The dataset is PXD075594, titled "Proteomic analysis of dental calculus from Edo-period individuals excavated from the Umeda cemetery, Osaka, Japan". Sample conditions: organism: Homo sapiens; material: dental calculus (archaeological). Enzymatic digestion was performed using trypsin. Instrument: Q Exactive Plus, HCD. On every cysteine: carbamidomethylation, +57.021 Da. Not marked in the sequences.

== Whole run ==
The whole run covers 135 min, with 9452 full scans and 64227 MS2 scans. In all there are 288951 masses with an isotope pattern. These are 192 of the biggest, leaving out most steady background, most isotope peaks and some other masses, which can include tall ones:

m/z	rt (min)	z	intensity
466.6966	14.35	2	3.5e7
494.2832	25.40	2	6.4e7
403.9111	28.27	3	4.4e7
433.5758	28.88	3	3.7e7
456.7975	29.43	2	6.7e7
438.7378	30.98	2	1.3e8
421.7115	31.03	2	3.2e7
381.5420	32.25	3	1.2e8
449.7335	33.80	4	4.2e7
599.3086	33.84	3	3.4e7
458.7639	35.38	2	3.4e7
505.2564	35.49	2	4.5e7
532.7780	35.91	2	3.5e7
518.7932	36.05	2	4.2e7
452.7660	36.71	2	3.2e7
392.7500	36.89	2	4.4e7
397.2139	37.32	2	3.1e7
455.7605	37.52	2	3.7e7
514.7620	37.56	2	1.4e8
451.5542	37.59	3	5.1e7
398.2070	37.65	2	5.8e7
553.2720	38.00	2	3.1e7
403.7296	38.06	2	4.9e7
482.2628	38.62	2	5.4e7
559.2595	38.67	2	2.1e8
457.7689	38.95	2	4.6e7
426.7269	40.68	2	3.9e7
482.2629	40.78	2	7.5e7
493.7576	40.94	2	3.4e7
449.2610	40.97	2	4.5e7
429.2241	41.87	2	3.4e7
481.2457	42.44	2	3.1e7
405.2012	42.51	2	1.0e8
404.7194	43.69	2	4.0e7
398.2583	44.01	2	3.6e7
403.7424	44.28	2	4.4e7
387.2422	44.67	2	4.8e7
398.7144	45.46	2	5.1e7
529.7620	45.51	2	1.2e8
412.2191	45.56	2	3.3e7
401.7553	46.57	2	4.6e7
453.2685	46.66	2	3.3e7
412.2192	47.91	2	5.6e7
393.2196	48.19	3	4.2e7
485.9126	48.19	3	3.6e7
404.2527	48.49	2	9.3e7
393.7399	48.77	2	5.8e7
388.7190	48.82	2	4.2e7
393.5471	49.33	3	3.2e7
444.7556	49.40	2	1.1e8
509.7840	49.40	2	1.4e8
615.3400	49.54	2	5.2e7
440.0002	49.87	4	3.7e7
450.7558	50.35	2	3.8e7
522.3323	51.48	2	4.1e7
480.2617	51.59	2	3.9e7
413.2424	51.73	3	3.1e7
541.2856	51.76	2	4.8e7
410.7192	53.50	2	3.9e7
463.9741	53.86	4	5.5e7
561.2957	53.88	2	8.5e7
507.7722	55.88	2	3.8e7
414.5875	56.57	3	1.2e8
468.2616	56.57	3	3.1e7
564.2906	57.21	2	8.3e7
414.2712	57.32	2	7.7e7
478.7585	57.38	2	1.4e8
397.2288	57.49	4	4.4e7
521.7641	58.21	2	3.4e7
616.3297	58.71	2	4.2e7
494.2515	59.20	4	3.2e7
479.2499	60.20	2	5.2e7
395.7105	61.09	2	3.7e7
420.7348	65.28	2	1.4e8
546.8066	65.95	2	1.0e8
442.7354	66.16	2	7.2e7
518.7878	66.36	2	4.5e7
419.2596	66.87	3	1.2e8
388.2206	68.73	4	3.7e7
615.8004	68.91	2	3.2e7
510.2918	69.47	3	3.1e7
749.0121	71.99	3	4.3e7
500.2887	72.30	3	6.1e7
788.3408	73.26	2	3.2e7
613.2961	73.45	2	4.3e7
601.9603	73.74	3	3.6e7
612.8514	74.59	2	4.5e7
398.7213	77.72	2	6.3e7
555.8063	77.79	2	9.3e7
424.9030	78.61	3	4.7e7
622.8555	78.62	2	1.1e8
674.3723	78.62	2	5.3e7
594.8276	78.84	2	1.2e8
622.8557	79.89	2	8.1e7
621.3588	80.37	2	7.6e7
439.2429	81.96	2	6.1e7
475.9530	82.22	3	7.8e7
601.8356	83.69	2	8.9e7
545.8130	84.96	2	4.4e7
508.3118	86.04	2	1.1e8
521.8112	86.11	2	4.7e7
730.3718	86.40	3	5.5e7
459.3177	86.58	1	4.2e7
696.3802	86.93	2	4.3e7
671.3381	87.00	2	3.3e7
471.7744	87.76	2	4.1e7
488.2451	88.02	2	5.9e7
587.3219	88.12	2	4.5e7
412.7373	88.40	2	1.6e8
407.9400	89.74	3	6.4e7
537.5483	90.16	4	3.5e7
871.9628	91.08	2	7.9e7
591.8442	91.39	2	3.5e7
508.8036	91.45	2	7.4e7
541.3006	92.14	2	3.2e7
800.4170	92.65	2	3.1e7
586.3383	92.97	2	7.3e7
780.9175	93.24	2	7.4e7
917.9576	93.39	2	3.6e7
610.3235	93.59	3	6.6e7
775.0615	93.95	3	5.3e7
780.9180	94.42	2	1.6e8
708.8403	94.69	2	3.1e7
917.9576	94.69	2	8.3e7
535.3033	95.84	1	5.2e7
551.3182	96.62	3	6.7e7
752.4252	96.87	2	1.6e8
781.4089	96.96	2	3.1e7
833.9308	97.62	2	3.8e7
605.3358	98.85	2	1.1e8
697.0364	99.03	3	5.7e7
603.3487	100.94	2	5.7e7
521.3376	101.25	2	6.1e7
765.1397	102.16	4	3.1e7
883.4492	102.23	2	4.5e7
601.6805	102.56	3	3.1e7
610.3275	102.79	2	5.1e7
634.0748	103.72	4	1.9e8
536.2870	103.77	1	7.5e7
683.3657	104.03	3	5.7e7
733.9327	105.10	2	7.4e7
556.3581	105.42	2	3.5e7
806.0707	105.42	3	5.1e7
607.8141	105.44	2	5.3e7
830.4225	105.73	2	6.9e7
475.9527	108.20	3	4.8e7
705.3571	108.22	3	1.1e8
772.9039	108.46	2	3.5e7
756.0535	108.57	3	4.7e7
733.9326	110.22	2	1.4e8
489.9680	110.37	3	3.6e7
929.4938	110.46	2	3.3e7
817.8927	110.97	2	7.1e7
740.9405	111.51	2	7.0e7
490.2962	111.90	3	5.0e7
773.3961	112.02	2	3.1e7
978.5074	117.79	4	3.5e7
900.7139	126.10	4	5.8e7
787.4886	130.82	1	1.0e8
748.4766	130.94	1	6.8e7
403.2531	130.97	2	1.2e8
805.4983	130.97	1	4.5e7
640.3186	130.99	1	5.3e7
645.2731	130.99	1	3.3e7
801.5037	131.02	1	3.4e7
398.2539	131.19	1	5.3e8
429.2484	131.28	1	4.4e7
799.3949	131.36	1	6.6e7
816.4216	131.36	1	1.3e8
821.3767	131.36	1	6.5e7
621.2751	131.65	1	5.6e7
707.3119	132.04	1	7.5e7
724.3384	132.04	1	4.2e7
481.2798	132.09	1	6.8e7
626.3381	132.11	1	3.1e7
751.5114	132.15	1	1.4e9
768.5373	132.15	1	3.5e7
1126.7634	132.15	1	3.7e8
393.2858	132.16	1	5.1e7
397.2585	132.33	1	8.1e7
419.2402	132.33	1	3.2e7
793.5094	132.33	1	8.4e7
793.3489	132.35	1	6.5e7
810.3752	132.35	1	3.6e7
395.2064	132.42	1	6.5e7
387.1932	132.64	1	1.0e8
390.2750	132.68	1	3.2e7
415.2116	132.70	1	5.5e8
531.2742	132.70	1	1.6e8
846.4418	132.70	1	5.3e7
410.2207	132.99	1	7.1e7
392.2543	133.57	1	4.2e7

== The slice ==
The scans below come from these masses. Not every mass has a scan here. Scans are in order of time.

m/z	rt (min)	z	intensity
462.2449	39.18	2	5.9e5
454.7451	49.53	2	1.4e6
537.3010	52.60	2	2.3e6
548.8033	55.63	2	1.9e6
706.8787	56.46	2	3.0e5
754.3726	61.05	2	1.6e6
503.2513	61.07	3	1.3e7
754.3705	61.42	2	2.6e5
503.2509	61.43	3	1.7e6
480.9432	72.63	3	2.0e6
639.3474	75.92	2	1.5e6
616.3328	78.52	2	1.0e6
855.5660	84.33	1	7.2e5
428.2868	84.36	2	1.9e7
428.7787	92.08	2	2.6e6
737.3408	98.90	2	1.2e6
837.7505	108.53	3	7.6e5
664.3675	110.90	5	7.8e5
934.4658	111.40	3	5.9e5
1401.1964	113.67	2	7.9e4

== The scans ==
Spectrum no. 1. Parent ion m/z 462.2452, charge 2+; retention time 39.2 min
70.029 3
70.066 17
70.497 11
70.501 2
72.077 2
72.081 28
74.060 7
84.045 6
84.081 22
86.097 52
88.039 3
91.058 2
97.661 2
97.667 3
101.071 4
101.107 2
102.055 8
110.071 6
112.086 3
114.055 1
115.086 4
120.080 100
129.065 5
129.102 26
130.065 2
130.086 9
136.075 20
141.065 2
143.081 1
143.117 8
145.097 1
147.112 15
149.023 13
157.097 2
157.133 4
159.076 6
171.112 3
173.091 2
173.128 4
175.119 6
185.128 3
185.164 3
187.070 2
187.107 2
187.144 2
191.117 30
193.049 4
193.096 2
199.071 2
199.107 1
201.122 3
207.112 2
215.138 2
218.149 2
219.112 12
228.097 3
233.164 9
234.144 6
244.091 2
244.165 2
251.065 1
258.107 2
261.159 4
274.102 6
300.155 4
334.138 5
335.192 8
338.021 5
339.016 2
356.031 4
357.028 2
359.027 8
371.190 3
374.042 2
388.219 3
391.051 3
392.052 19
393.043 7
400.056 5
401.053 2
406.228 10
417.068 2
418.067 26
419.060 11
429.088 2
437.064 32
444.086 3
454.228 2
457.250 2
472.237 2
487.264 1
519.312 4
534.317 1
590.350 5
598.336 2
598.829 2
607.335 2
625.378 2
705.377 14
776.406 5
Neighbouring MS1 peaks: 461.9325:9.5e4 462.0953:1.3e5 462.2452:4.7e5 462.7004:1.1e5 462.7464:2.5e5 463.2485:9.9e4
Peak annotations:
74.060  imm T
84.081  imm K-NH3
86.097  imm L/I
88.039  imm D
101.107  imm K
120.080  imm F
129.102  y1-H2O
130.086  y1-NH3
147.112  y1
191.117  a2
219.112  b2
234.144  y2
258.107  internal-ADA
300.155  internal-DAI
334.138  b3
335.192  y3
371.190  internal-ADAI
388.219  y4-H2O
406.228  y4
519.312  y5
590.350  y6
705.377  y7
776.406  y8
Hits:
1. FADAIATSK (near certain)

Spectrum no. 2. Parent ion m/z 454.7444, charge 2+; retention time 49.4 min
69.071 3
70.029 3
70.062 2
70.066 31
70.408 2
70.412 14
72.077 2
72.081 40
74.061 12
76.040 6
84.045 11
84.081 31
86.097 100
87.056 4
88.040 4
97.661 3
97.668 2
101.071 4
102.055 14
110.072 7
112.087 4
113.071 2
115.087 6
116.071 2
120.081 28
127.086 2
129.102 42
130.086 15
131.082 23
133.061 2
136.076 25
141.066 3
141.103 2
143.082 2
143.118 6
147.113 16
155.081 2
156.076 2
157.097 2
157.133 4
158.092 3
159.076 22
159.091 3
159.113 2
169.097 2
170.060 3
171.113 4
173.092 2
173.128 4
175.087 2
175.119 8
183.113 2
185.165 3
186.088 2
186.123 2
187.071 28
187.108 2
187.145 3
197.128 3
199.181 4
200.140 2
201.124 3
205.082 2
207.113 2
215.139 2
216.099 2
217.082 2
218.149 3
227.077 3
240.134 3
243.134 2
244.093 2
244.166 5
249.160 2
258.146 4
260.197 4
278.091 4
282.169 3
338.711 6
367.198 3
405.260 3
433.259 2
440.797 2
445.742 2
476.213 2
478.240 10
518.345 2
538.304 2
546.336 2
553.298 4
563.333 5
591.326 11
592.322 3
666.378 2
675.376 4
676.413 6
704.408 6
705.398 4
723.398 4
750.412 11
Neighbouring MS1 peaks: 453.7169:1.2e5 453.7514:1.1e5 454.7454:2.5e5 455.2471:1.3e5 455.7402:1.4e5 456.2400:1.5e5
Peak annotations:
76.040  y1
84.045  imm E-H2O
86.097  imm L/I
102.055  imm E
112.087  imm R-NH3
131.082  a2
136.076  imm Y
141.066  b2-H2O
159.076  b2
187.071  y2-H2O
205.082  y2
367.198  y6-NH3++
433.259  internal-YRI
445.742  parent-H2O++
478.240  b4
546.336  internal-YRII
563.333  a5
591.326  b5
676.413  a6
704.408  b6
750.412  y6
Hits:
1. SAYRIIEG (very likely)

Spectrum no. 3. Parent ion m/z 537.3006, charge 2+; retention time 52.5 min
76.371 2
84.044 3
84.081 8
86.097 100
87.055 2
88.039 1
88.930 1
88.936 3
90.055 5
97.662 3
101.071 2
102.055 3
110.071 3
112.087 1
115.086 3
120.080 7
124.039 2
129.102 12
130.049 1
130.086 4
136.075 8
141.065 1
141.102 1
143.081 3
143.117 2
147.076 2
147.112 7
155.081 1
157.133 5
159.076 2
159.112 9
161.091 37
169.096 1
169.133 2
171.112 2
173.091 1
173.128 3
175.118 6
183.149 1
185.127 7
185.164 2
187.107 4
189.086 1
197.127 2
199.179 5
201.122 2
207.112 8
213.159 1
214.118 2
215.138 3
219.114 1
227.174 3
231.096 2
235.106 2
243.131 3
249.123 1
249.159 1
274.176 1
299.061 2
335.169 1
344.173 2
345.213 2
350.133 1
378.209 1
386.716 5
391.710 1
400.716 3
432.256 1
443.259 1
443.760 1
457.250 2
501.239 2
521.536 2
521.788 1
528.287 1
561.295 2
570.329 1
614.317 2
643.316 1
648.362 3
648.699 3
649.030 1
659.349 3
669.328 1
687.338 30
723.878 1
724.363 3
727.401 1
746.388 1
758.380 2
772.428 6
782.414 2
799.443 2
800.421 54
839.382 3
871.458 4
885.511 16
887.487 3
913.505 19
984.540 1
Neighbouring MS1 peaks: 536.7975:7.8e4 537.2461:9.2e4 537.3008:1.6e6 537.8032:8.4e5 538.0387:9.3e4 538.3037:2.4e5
Peak annotations:
84.044  imm E-H2O
86.097  imm L/I
87.055  imm N
90.055  y1
102.055  imm E
112.087  imm R-NH3
143.081  y2-H2O
157.133  internal-IA-CO
159.112  a2
161.091  y2
169.096  b2-H2O
185.127  internal-IA
187.107  b2
199.179  internal-LI-CO
214.118  internal-VN
215.138  internal-EL-CO
227.174  internal-LI
231.096  internal-TE
243.131  internal-EL
274.176  y3
335.169  b6-H2O++
344.173  b6++
391.710  b7-H2O++
400.716  b7++
457.250  b4
501.239  internal-NRTE
669.328  b6-H2O
687.338  b6
772.428  a7
782.414  b7-H2O
800.421  b7
885.511  a8
887.487  y8
913.505  b8
984.540  b9
Hits:
1. SVNRTELIAA (near certain)

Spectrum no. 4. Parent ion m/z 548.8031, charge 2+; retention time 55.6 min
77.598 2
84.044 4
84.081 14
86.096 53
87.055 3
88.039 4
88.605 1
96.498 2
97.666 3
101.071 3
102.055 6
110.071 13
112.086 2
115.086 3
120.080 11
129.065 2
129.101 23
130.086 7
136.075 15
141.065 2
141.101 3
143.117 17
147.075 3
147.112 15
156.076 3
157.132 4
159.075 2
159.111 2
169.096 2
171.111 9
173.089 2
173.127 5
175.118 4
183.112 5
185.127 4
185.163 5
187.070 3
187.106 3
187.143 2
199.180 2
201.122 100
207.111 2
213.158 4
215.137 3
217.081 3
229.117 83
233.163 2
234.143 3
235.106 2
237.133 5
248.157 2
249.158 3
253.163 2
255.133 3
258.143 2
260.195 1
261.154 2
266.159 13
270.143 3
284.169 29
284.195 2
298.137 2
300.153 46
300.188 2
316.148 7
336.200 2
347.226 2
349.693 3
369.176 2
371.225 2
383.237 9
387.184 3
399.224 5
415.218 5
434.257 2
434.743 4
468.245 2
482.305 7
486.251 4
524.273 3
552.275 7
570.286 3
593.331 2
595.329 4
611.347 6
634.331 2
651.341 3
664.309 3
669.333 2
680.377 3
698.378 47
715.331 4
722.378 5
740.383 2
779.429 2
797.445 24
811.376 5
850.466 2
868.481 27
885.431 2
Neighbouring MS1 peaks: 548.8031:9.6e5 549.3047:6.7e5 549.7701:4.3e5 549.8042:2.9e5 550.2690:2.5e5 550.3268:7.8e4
Peak annotations:
84.081  imm K-NH3
86.096  imm L/I
88.039  a1
110.071  imm H
129.101  y1-H2O
130.086  y1-NH3
143.117  internal-AV-CO
147.112  y1
157.132  internal-LA-CO
159.111  internal-VS-CO
169.096  internal-VS-H2O
171.111  internal-AV
185.127  internal-LA
187.106  internal-VS
201.122  a2
217.081  internal-SQ(+0.98)
229.117  b2
237.133  internal-VH
258.143  internal-AVS
266.159  y2-H2O
284.169  y2
284.195  internal-LAV
298.137  internal-VSQ(+0.98)-H2O
300.153  b3
316.148  internal-VSQ(+0.98)
336.200  internal-VVH
349.693  y6++
371.225  a4
383.237  y3
387.184  internal-AVSQ(+0.98)
399.224  b4
415.218  internal-VSQ(+0.98)V
434.743  y8++
468.245  b5-H2O
482.305  y4
486.251  b5
611.347  y5
698.378  y6
779.429  y7-H2O
797.445  y7
850.466  y8-H2O
868.481  y8
Hits:
1. N(+0.98)LAVSQ(+0.98)VVHK (near certain)

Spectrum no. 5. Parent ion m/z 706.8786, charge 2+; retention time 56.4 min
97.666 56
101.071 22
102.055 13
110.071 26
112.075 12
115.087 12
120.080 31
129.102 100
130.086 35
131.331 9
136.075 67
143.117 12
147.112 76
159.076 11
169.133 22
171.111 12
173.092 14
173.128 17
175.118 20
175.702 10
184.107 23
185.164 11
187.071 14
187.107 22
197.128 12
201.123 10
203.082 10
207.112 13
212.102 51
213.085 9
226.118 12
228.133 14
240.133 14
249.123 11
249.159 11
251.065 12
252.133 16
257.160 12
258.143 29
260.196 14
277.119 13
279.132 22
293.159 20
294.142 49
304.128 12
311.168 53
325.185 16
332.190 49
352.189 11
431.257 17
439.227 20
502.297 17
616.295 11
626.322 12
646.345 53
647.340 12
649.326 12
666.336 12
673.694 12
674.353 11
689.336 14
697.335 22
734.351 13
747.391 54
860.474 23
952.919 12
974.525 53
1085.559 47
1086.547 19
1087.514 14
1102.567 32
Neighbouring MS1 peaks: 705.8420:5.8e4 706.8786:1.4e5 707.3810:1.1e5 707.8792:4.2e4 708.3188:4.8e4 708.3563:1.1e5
Peak annotations:
101.071  imm Q
129.102  y1-H2O
130.086  y1-NH3
143.117  internal-AV-CO
147.112  y1
159.076  internal-TG
169.133  internal-PV-CO
171.111  internal-AV
184.107  a2
197.128  internal-PV
212.102  b2
228.133  internal-VQ
257.160  y2-H2O
258.143  y2-NH3
293.159  b3-H2O
294.142  b3-NH3
311.168  b3
325.185  internal-PVQ
332.190  y3
431.257  y4
439.227  b4
502.297  y5
646.345  y7
649.326  b6-NH3
747.391  y8
860.474  y9
974.525  y10
1085.559  y11-NH3
1102.567  y11
Hits:
1. NPVQNLTGSAVGQK (near certain)

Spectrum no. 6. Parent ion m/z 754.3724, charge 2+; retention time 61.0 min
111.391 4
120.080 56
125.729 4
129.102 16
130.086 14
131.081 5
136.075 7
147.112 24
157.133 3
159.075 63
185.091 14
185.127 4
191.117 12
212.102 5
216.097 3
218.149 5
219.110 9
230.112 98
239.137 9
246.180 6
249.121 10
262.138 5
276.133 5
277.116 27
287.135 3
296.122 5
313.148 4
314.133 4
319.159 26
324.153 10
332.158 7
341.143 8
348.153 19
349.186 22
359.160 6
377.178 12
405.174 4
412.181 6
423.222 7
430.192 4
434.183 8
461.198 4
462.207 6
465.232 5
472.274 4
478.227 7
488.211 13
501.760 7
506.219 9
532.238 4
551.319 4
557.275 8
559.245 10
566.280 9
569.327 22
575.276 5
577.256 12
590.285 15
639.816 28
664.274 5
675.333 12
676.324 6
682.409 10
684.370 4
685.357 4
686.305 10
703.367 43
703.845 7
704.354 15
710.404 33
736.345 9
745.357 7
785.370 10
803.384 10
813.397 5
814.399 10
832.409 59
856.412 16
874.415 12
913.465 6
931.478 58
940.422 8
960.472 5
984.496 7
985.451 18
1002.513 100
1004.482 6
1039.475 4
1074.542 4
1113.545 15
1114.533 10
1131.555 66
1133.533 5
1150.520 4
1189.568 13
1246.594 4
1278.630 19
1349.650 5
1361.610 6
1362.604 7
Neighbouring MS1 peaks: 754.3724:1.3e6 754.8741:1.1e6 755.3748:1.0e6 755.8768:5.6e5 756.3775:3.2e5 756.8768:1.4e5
Peak annotations:
120.080  imm F
129.102  y1-H2O
130.086  y1-NH3
131.081  a2
147.112  y1
159.075  b2
191.117  internal-AF-CO
212.102  b3-H2O
219.110  internal-AF
230.112  b3
249.121  internal-FE-CO
262.138  y2
276.133  internal-GAF
277.116  internal-FE
319.159  y3
348.153  internal-AFE
349.186  a4
377.178  b4
405.174  internal-GAFE
434.183  y4
478.227  a5
488.211  b5-H2O
501.760  y9++
506.219  b5
557.275  y10-H2O++
559.245  b6-H2O
566.280  y10++
577.256  b6
590.285  y5
639.816  y11++
675.333  y12++
676.324  b7
685.357  y6-H2O
703.367  y6
703.845  y13++
745.357  parent-H2O++
814.399  y7-H2O
832.409  y7
913.465  y8-H2O
931.478  y8
984.496  y9-H2O
1002.513  y9
1074.542  b10
1113.545  y10-H2O
1114.533  y10-NH3
1131.555  y10
1189.568  b11
1246.594  b12
1278.630  y11
1349.650  y12
1361.610  b13
1362.604  b13 isotope
Hits:
1. TGAFEAVELRDGDK (near certain)

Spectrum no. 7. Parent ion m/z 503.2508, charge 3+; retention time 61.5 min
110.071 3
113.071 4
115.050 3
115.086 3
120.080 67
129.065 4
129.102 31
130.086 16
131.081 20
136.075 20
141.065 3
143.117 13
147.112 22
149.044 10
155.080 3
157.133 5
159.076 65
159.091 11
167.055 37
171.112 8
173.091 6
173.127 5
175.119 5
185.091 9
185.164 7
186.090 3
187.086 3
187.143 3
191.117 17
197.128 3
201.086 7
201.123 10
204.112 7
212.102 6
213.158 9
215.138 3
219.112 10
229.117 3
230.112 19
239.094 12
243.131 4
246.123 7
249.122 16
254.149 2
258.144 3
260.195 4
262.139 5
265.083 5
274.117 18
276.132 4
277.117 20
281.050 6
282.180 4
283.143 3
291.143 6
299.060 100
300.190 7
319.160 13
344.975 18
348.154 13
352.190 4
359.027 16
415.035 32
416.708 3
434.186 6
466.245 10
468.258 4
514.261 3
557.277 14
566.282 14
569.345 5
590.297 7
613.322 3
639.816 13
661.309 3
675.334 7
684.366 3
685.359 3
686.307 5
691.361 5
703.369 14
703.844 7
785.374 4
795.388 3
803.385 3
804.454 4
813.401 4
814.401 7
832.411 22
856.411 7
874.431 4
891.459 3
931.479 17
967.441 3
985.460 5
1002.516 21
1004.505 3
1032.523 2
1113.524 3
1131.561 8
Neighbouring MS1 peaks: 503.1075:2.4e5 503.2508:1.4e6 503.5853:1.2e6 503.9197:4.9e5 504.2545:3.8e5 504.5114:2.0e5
Same neutral mass as scan 6, at another charge and at about the same time. The peaks in common include that scan's y7, y8, y9, y10, y10++, y11++, y12++ and y13++.
Peak annotations:
120.080  imm F
129.102  y1-H2O
130.086  y1-NH3
131.081  a2
141.065  b2-H2O
147.112  y1
159.076  b2
212.102  b3-H2O
230.112  b3
262.139  y2
276.132  internal-GAF
319.160  y3
348.154  internal-AFE
352.190  y6++
416.708  y7++
434.186  y4
466.245  y8++
514.261  internal-ELRD
557.277  y10-H2O++
566.282  y10++
639.816  y11++
675.334  y12++
685.359  y6-H2O
703.369  y6
703.844  y13++
814.401  y7-H2O
832.411  y7
931.479  y8
1002.516  y9
1131.561  y10
Hits:
1. TGAFEAVELRDGDK (near certain)

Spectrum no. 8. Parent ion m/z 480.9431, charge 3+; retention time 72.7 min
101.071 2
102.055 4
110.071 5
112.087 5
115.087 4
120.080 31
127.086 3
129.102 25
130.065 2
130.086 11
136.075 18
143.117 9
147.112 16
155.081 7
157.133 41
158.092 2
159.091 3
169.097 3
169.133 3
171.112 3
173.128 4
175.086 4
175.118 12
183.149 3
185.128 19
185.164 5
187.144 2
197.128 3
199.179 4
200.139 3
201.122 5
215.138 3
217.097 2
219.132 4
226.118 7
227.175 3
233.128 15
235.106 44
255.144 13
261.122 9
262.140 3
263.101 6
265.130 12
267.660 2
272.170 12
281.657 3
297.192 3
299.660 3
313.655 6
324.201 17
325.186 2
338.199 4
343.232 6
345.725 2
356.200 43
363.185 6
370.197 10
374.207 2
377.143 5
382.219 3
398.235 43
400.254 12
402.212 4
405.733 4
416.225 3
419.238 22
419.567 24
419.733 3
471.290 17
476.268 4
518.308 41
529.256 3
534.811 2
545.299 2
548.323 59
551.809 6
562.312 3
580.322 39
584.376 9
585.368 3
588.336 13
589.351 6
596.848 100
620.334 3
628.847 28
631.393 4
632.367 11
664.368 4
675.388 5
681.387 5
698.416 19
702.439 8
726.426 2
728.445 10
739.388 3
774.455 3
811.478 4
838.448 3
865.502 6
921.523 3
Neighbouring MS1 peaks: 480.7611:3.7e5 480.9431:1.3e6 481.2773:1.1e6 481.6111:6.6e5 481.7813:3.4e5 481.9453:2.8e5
Peak annotations:
112.087  imm R-NH3
120.080  imm F
157.133  a2
158.092  y1-NH3
175.118  y1
185.128  b2
226.118  internal-APG
255.144  y2-NH3
272.170  y2
382.219  internal-PGAR
402.212  y3-NH3
419.238  y3
419.567  y11+++
518.308  y4
529.256  internal-PGARM(+15.99)
548.323  b6-H2O
551.809  y9++
580.322  y10++
596.848  y11-CH4SO++
620.334  y11-NH3++
628.847  y11++
631.393  y5
632.367  y12-CH4SO++
664.368  y12++
728.445  y6
811.478  y7-CH4SO
Hits:
1. LAPGARM(+15.99)PLVFPR (near certain)

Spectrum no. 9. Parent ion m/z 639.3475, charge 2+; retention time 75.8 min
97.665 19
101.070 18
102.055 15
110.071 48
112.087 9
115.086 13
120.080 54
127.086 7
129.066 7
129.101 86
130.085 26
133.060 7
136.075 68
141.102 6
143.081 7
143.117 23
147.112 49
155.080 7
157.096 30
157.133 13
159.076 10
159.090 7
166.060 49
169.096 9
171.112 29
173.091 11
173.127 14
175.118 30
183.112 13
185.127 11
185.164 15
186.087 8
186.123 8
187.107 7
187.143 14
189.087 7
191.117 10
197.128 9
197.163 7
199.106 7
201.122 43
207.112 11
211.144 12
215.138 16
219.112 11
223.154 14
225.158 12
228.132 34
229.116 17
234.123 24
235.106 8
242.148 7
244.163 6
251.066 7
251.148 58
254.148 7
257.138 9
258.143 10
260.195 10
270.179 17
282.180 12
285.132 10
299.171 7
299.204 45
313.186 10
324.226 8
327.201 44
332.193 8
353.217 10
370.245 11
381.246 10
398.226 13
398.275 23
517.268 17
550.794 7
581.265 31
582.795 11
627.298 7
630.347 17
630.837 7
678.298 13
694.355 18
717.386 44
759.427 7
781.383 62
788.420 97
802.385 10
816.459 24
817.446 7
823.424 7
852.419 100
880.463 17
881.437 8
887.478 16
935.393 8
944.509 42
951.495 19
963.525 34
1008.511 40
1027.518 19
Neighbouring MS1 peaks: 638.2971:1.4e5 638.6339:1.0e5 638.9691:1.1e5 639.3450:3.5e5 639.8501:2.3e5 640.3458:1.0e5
Peak annotations:
112.087  imm R-NH3
129.101  a2
157.096  b2
175.118  y1
228.132  internal-GLG
258.143  internal-VAS
270.179  b3
299.204  a4
327.201  b4
517.268  y5-CH4SO
581.265  y5
630.347  parent-H2O++
630.837  parent-NH3++
694.355  y6
717.386  y7-CH4SO
781.383  y7
788.420  y8-CH4SO
852.419  y8
944.509  y10-CH4SO
951.495  y9
1008.511  y10
Hits:
1. VGLGVASLSM(+15.99)TAR (near certain)

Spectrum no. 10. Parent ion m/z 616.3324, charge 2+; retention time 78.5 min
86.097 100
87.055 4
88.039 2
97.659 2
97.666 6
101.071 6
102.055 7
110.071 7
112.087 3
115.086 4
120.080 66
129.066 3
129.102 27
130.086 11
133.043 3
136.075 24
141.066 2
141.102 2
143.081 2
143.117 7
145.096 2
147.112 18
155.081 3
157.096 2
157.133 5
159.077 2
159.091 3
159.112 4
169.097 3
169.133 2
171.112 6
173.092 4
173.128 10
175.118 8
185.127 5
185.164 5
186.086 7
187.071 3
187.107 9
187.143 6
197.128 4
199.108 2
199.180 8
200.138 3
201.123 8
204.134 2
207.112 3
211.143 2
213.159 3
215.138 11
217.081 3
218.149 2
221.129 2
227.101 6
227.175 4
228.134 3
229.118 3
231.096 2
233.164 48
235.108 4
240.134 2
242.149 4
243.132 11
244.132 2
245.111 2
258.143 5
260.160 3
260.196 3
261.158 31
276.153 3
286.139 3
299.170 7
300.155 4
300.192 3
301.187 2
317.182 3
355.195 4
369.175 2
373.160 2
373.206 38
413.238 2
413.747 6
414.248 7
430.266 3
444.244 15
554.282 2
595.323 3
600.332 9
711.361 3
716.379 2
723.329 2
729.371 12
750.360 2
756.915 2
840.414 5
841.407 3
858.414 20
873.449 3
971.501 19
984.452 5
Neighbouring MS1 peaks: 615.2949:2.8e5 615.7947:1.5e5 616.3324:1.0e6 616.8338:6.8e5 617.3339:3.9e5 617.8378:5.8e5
Peak annotations:
86.097  imm L/I
102.055  imm E
120.080  imm F
129.102  y1-H2O
130.086  y1-NH3
141.102  internal-AP-CO
143.117  internal-VA-CO
147.112  y1
157.096  internal-GV
159.077  internal-Q(+0.98)G-CO
169.097  internal-AP
171.112  internal-VA
187.071  internal-Q(+0.98)G
199.108  internal-PE-CO
199.180  internal-LI-CO
215.138  internal-IE-CO
227.101  internal-PE
227.175  internal-LI
228.134  internal-GVA
233.164  a2
243.132  internal-IE
258.143  y2-H2O
261.158  b2
276.153  y2
286.139  internal-Q(+0.98)GV
355.195  y3-H2O
373.206  y3
444.244  y4
600.332  y6
711.361  y7-H2O
729.371  y7
840.414  y8-H2O
858.414  y8
971.501  y9
Hits:
1. FLIEQ(+0.98)GVAPEK (near certain)

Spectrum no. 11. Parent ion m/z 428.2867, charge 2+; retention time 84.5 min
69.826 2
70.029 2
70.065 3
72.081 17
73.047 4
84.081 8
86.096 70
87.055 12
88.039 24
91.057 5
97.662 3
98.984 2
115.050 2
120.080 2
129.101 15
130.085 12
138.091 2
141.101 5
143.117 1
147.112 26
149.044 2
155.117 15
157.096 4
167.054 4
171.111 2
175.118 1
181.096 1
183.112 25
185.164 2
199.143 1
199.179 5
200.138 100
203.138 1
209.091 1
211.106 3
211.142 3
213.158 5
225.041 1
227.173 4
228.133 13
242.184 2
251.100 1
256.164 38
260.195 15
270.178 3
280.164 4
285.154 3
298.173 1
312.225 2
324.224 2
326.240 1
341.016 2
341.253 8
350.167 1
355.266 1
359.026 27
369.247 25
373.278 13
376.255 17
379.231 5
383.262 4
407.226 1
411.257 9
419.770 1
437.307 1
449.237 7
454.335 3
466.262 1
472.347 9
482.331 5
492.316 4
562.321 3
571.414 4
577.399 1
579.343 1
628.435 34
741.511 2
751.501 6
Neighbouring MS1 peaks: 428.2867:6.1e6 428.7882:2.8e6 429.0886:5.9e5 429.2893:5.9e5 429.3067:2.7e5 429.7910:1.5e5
Peak annotations:
72.081  imm V
84.081  imm K-NH3
86.096  imm L/I
87.055  a1
129.101  y1-H2O
130.085  y1-NH3
143.117  internal-LG-CO
147.112  y1
157.096  internal-GV
171.111  internal-LG
185.164  internal-VL-CO
199.143  internal-VV
199.179  internal-LI-CO
200.138  a2
211.106  b2-NH3
213.158  internal-VL
227.173  internal-LI
228.133  b2
242.184  y2-H2O
256.164  internal-GVV
260.195  y2
270.178  internal-LGV
285.154  b3
312.225  internal-VVL
326.240  internal-VLI
355.266  y3-H2O
369.247  internal-LGVV
373.278  y3
419.770  parent-NH3++
454.335  y4-H2O
466.262  b5-NH3
472.347  y4
571.414  y5
579.343  b6-NH3
628.435  y6
741.511  y7
Hits:
1. NLGVVLIK (near certain)

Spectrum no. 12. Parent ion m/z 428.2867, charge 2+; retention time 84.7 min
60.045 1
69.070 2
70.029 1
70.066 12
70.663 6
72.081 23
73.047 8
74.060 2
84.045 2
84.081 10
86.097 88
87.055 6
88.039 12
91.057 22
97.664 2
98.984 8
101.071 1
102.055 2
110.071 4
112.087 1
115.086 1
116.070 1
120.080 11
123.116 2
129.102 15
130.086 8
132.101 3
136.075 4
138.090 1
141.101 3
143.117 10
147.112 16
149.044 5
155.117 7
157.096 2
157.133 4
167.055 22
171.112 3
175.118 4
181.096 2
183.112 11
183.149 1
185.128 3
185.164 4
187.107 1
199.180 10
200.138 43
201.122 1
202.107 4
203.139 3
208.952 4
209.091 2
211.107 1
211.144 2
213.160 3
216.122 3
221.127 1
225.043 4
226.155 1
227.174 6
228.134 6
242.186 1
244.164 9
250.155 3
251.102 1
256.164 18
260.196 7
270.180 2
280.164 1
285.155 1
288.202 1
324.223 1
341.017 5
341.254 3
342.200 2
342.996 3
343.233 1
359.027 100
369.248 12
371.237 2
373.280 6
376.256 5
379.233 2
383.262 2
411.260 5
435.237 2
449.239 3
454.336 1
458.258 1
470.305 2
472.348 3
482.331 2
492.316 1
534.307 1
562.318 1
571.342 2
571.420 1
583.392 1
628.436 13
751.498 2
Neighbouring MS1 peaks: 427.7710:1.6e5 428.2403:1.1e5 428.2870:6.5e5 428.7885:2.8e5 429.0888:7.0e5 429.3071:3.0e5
The same precursor as scan 11 and at about the same time. Shared peaks include that scan's b2, b3, y1, y2, y3, y4, y5 and y6.
Peak annotations:
72.081  imm V
84.081  imm K-NH3
86.097  imm L/I
87.055  a1
129.102  y1-H2O
130.086  y1-NH3
147.112  y1
200.138  a2
211.107  b2-NH3
228.134  b2
242.186  y2-H2O
256.164  internal-GVV
260.196  y2
270.180  internal-LGV
285.155  b3
369.248  internal-LGVV
373.280  y3
454.336  y4-H2O
472.348  y4
571.420  y5
628.436  y6
Hits:
1. NLGVVLIK (near certain)

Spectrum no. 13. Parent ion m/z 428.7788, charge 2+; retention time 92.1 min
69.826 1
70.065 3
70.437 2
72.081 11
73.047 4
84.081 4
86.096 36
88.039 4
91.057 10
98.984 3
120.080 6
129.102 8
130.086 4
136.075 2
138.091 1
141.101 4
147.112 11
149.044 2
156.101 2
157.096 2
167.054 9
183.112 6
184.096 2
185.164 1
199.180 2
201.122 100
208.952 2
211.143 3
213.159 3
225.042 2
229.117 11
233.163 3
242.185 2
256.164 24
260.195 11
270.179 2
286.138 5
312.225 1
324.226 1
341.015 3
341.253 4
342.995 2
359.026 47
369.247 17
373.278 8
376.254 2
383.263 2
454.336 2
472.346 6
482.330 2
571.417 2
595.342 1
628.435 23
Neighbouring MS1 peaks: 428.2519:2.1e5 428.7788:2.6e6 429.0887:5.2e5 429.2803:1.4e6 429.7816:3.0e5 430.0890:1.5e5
Relative to scan 11, the neutral mass is about 0.98 Da heavier. Shared peaks include scan 11's y1, y2, y3, y4, y5 and y6. Shifted by that mass: that scan's b2 to 229.117, b3 to 286.138.
Peak annotations:
72.081  imm V
84.081  imm K-NH3
86.096  imm L/I
88.039  a1
129.102  y1-H2O
130.086  y1-NH3
147.112  y1
157.096  internal-GV
185.164  internal-VL-CO
201.122  a2
213.159  internal-VL
229.117  b2
242.185  y2-H2O
256.164  internal-GVV
260.195  y2
270.179  internal-LGV
286.138  b3
312.225  internal-VVL
369.247  internal-LGVV
373.278  y3
454.336  y4-H2O
472.346  y4
571.417  y5
628.435  y6
Hits:
1. N(+0.98)LGVVLIK (near certain)

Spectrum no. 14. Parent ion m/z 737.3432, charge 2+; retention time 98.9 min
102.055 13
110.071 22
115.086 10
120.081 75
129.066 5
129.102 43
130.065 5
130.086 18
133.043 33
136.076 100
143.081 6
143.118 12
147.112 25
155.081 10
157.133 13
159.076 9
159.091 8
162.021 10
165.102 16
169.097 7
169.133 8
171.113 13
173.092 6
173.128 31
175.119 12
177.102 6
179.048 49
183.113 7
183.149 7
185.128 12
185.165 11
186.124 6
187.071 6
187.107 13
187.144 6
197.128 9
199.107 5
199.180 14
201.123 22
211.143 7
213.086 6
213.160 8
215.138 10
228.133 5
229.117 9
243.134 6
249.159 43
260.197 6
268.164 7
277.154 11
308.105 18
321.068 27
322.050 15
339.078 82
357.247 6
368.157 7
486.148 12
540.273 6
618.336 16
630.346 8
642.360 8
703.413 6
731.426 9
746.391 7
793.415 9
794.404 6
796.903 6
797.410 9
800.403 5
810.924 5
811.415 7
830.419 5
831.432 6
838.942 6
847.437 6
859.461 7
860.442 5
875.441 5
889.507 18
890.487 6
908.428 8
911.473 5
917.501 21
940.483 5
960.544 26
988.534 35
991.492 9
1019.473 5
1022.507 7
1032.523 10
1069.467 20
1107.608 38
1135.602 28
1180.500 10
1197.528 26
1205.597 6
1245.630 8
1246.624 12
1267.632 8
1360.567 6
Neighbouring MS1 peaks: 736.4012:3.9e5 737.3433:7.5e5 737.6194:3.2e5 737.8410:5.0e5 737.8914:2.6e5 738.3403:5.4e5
Peak annotations:
120.081  imm F
133.043  imm C(cam)
136.076  imm Y
159.091  imm W
179.048  y1
249.159  a2
277.154  b2
321.068  y2-H2O
339.078  y2
486.148  y3
618.336  b5
889.507  a7
917.501  b7
960.544  a8
988.534  b8
1069.467  y8
1107.608  a9
1135.602  b9
1180.500  y9-NH3
1197.528  y9
Hits:
1. IYQGRLWAFCC (near certain)

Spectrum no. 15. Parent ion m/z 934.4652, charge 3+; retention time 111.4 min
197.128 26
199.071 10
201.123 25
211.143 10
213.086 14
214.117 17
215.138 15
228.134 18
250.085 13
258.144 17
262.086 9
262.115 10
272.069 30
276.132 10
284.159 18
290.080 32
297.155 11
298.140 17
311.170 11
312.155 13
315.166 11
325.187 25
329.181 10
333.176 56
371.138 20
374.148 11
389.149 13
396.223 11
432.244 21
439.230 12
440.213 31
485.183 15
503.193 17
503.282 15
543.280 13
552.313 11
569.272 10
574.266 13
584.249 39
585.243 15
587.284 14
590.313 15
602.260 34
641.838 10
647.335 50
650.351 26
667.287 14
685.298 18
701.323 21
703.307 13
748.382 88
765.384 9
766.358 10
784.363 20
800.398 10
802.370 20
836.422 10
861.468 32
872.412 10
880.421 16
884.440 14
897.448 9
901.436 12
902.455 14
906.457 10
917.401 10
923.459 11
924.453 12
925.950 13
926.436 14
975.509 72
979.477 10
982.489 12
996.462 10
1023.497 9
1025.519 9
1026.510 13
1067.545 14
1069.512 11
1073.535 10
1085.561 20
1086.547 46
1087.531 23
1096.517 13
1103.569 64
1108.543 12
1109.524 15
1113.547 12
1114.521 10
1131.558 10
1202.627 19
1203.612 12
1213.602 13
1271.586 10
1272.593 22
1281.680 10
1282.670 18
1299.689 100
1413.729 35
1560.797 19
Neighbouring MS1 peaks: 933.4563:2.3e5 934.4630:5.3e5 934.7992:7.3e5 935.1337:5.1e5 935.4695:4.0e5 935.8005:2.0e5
Peak annotations:
197.128  internal-PV
201.123  internal-VT
213.086  internal-DP
214.117  internal-VN
215.138  internal-LT
228.134  internal-VQ
258.144  y2-H2O
262.086  a2
272.069  b2-H2O
276.132  internal-QF
290.080  b2
311.170  internal-NPV
312.155  internal-VDP
315.166  y7-H2O++
325.187  internal-PVQ
329.181  internal-NLT
333.176  y3
371.138  b3-H2O
374.148  internal-CVN
389.149  b3
432.244  y4
439.230  internal-NPVQ
440.213  internal-DPVQ
485.183  b4-H2O
503.193  b4
503.282  y5
543.280  y11-H2O++
552.313  internal-PVQNL
574.266  a5
584.249  b5-H2O
590.313  y6
602.260  b5
641.838  y13-NH3++
647.335  y7
650.351  y13++
685.298  b6-H2O
703.307  b6
748.382  y8
784.363  b7-H2O
802.370  b7
836.422  y16-NH3++
861.468  y9
917.401  b8
975.509  y10
1085.561  y11-H2O
1086.547  y11-NH3
1103.569  y11
1202.627  y12
1281.680  y13-H2O
1282.670  y13-NH3
1299.689  y13
1413.729  y14
1560.797  y15
Hits:
1. ECVNVTVDPVQFNPVQNLTGSAVGQ(+0.98)K (near certain)

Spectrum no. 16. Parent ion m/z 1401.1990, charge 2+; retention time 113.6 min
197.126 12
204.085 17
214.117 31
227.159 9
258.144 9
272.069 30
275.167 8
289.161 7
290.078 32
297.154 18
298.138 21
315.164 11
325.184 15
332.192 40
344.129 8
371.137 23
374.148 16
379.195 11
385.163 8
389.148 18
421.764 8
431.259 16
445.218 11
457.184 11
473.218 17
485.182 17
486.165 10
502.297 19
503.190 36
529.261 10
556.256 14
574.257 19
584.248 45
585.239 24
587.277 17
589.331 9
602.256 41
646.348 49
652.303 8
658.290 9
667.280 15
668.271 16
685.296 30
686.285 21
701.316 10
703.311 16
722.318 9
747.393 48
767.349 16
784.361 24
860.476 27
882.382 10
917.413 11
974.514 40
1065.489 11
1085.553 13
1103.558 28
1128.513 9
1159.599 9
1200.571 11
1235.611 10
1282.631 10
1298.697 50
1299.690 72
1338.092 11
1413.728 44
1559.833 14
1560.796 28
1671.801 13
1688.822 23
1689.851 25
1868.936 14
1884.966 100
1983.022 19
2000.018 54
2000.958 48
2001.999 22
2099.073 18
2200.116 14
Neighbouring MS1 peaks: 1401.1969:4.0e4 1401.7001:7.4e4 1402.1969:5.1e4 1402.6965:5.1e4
Same neutral mass as scan 15, in a different charge state, but 2 min later. A modification may sit on another residue here, which would move the fragments between the two sites. Shared peaks include that scan's b4, b5, b6, b8, y11, y13, y14 and y15.
Peak annotations:
197.126  internal-PV
214.117  internal-VN
258.144  y2-NH3
272.069  b2-H2O
275.167  y2
290.078  b2
315.164  y3-NH3
325.184  internal-PVQ
332.192  y3
371.137  b3-H2O
374.148  internal-CVN
389.148  b3
431.259  y4
473.218  internal-CVNV
485.182  b4-H2O
486.165  b4-NH3
502.297  y5
503.190  b4
584.248  b5-H2O
585.239  b5-NH3
589.331  y6
602.256  b5
646.348  y7
685.296  b6-H2O
686.285  b6-NH3
703.311  b6
747.393  y8
784.361  b7-H2O
860.476  y9
917.413  b8
974.514  y10
1085.553  y11-H2O
1103.558  y11
1299.690  y13
1413.728  y14
1560.796  y15
1671.801  y16-NH3
1884.966  y18
2000.018  y19
2099.073  y20
2200.116  y21
Hits:
1. ECVNVTVDPVQFNPVQ(+0.98)NLTGSAVGQK (likely)
2. ECVNVTVDPVQFN(+0.98)PVQNLTGSAVGQK (long shot)
Same sequence; the site is what is uncertain.

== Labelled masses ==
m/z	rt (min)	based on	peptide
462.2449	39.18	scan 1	FADAIATSK
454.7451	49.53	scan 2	SAYRIIEG
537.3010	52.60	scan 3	SVNRTELIAA
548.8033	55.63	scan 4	N(+0.98)LAVSQ(+0.98)VVHK
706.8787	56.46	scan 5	NPVQNLTGSAVGQK
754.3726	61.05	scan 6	TGAFEAVELRDGDK
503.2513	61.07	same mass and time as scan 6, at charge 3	TGAFEAVELRDGDK
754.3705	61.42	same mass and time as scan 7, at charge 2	TGAFEAVELRDGDK
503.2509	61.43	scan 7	TGAFEAVELRDGDK
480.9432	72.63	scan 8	LAPGARM(+15.99)PLVFPR
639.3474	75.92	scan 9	VGLGVASLSM(+15.99)TAR
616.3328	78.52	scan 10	FLIEQ(+0.98)GVAPEK
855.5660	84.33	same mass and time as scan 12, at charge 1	NLGVVLIK
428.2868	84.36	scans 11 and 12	NLGVVLIK
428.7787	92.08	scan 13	N(+0.98)LGVVLIK
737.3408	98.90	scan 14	IYQGRLWAFCC
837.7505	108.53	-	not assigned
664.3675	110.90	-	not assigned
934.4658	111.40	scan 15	ECVNVTVDPVQFNPVQNLTGSAVGQ(+0.98)K
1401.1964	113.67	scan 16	ECVNVTVDPVQFNPVQ(+0.98)NLTGSAVGQK (site uncertain)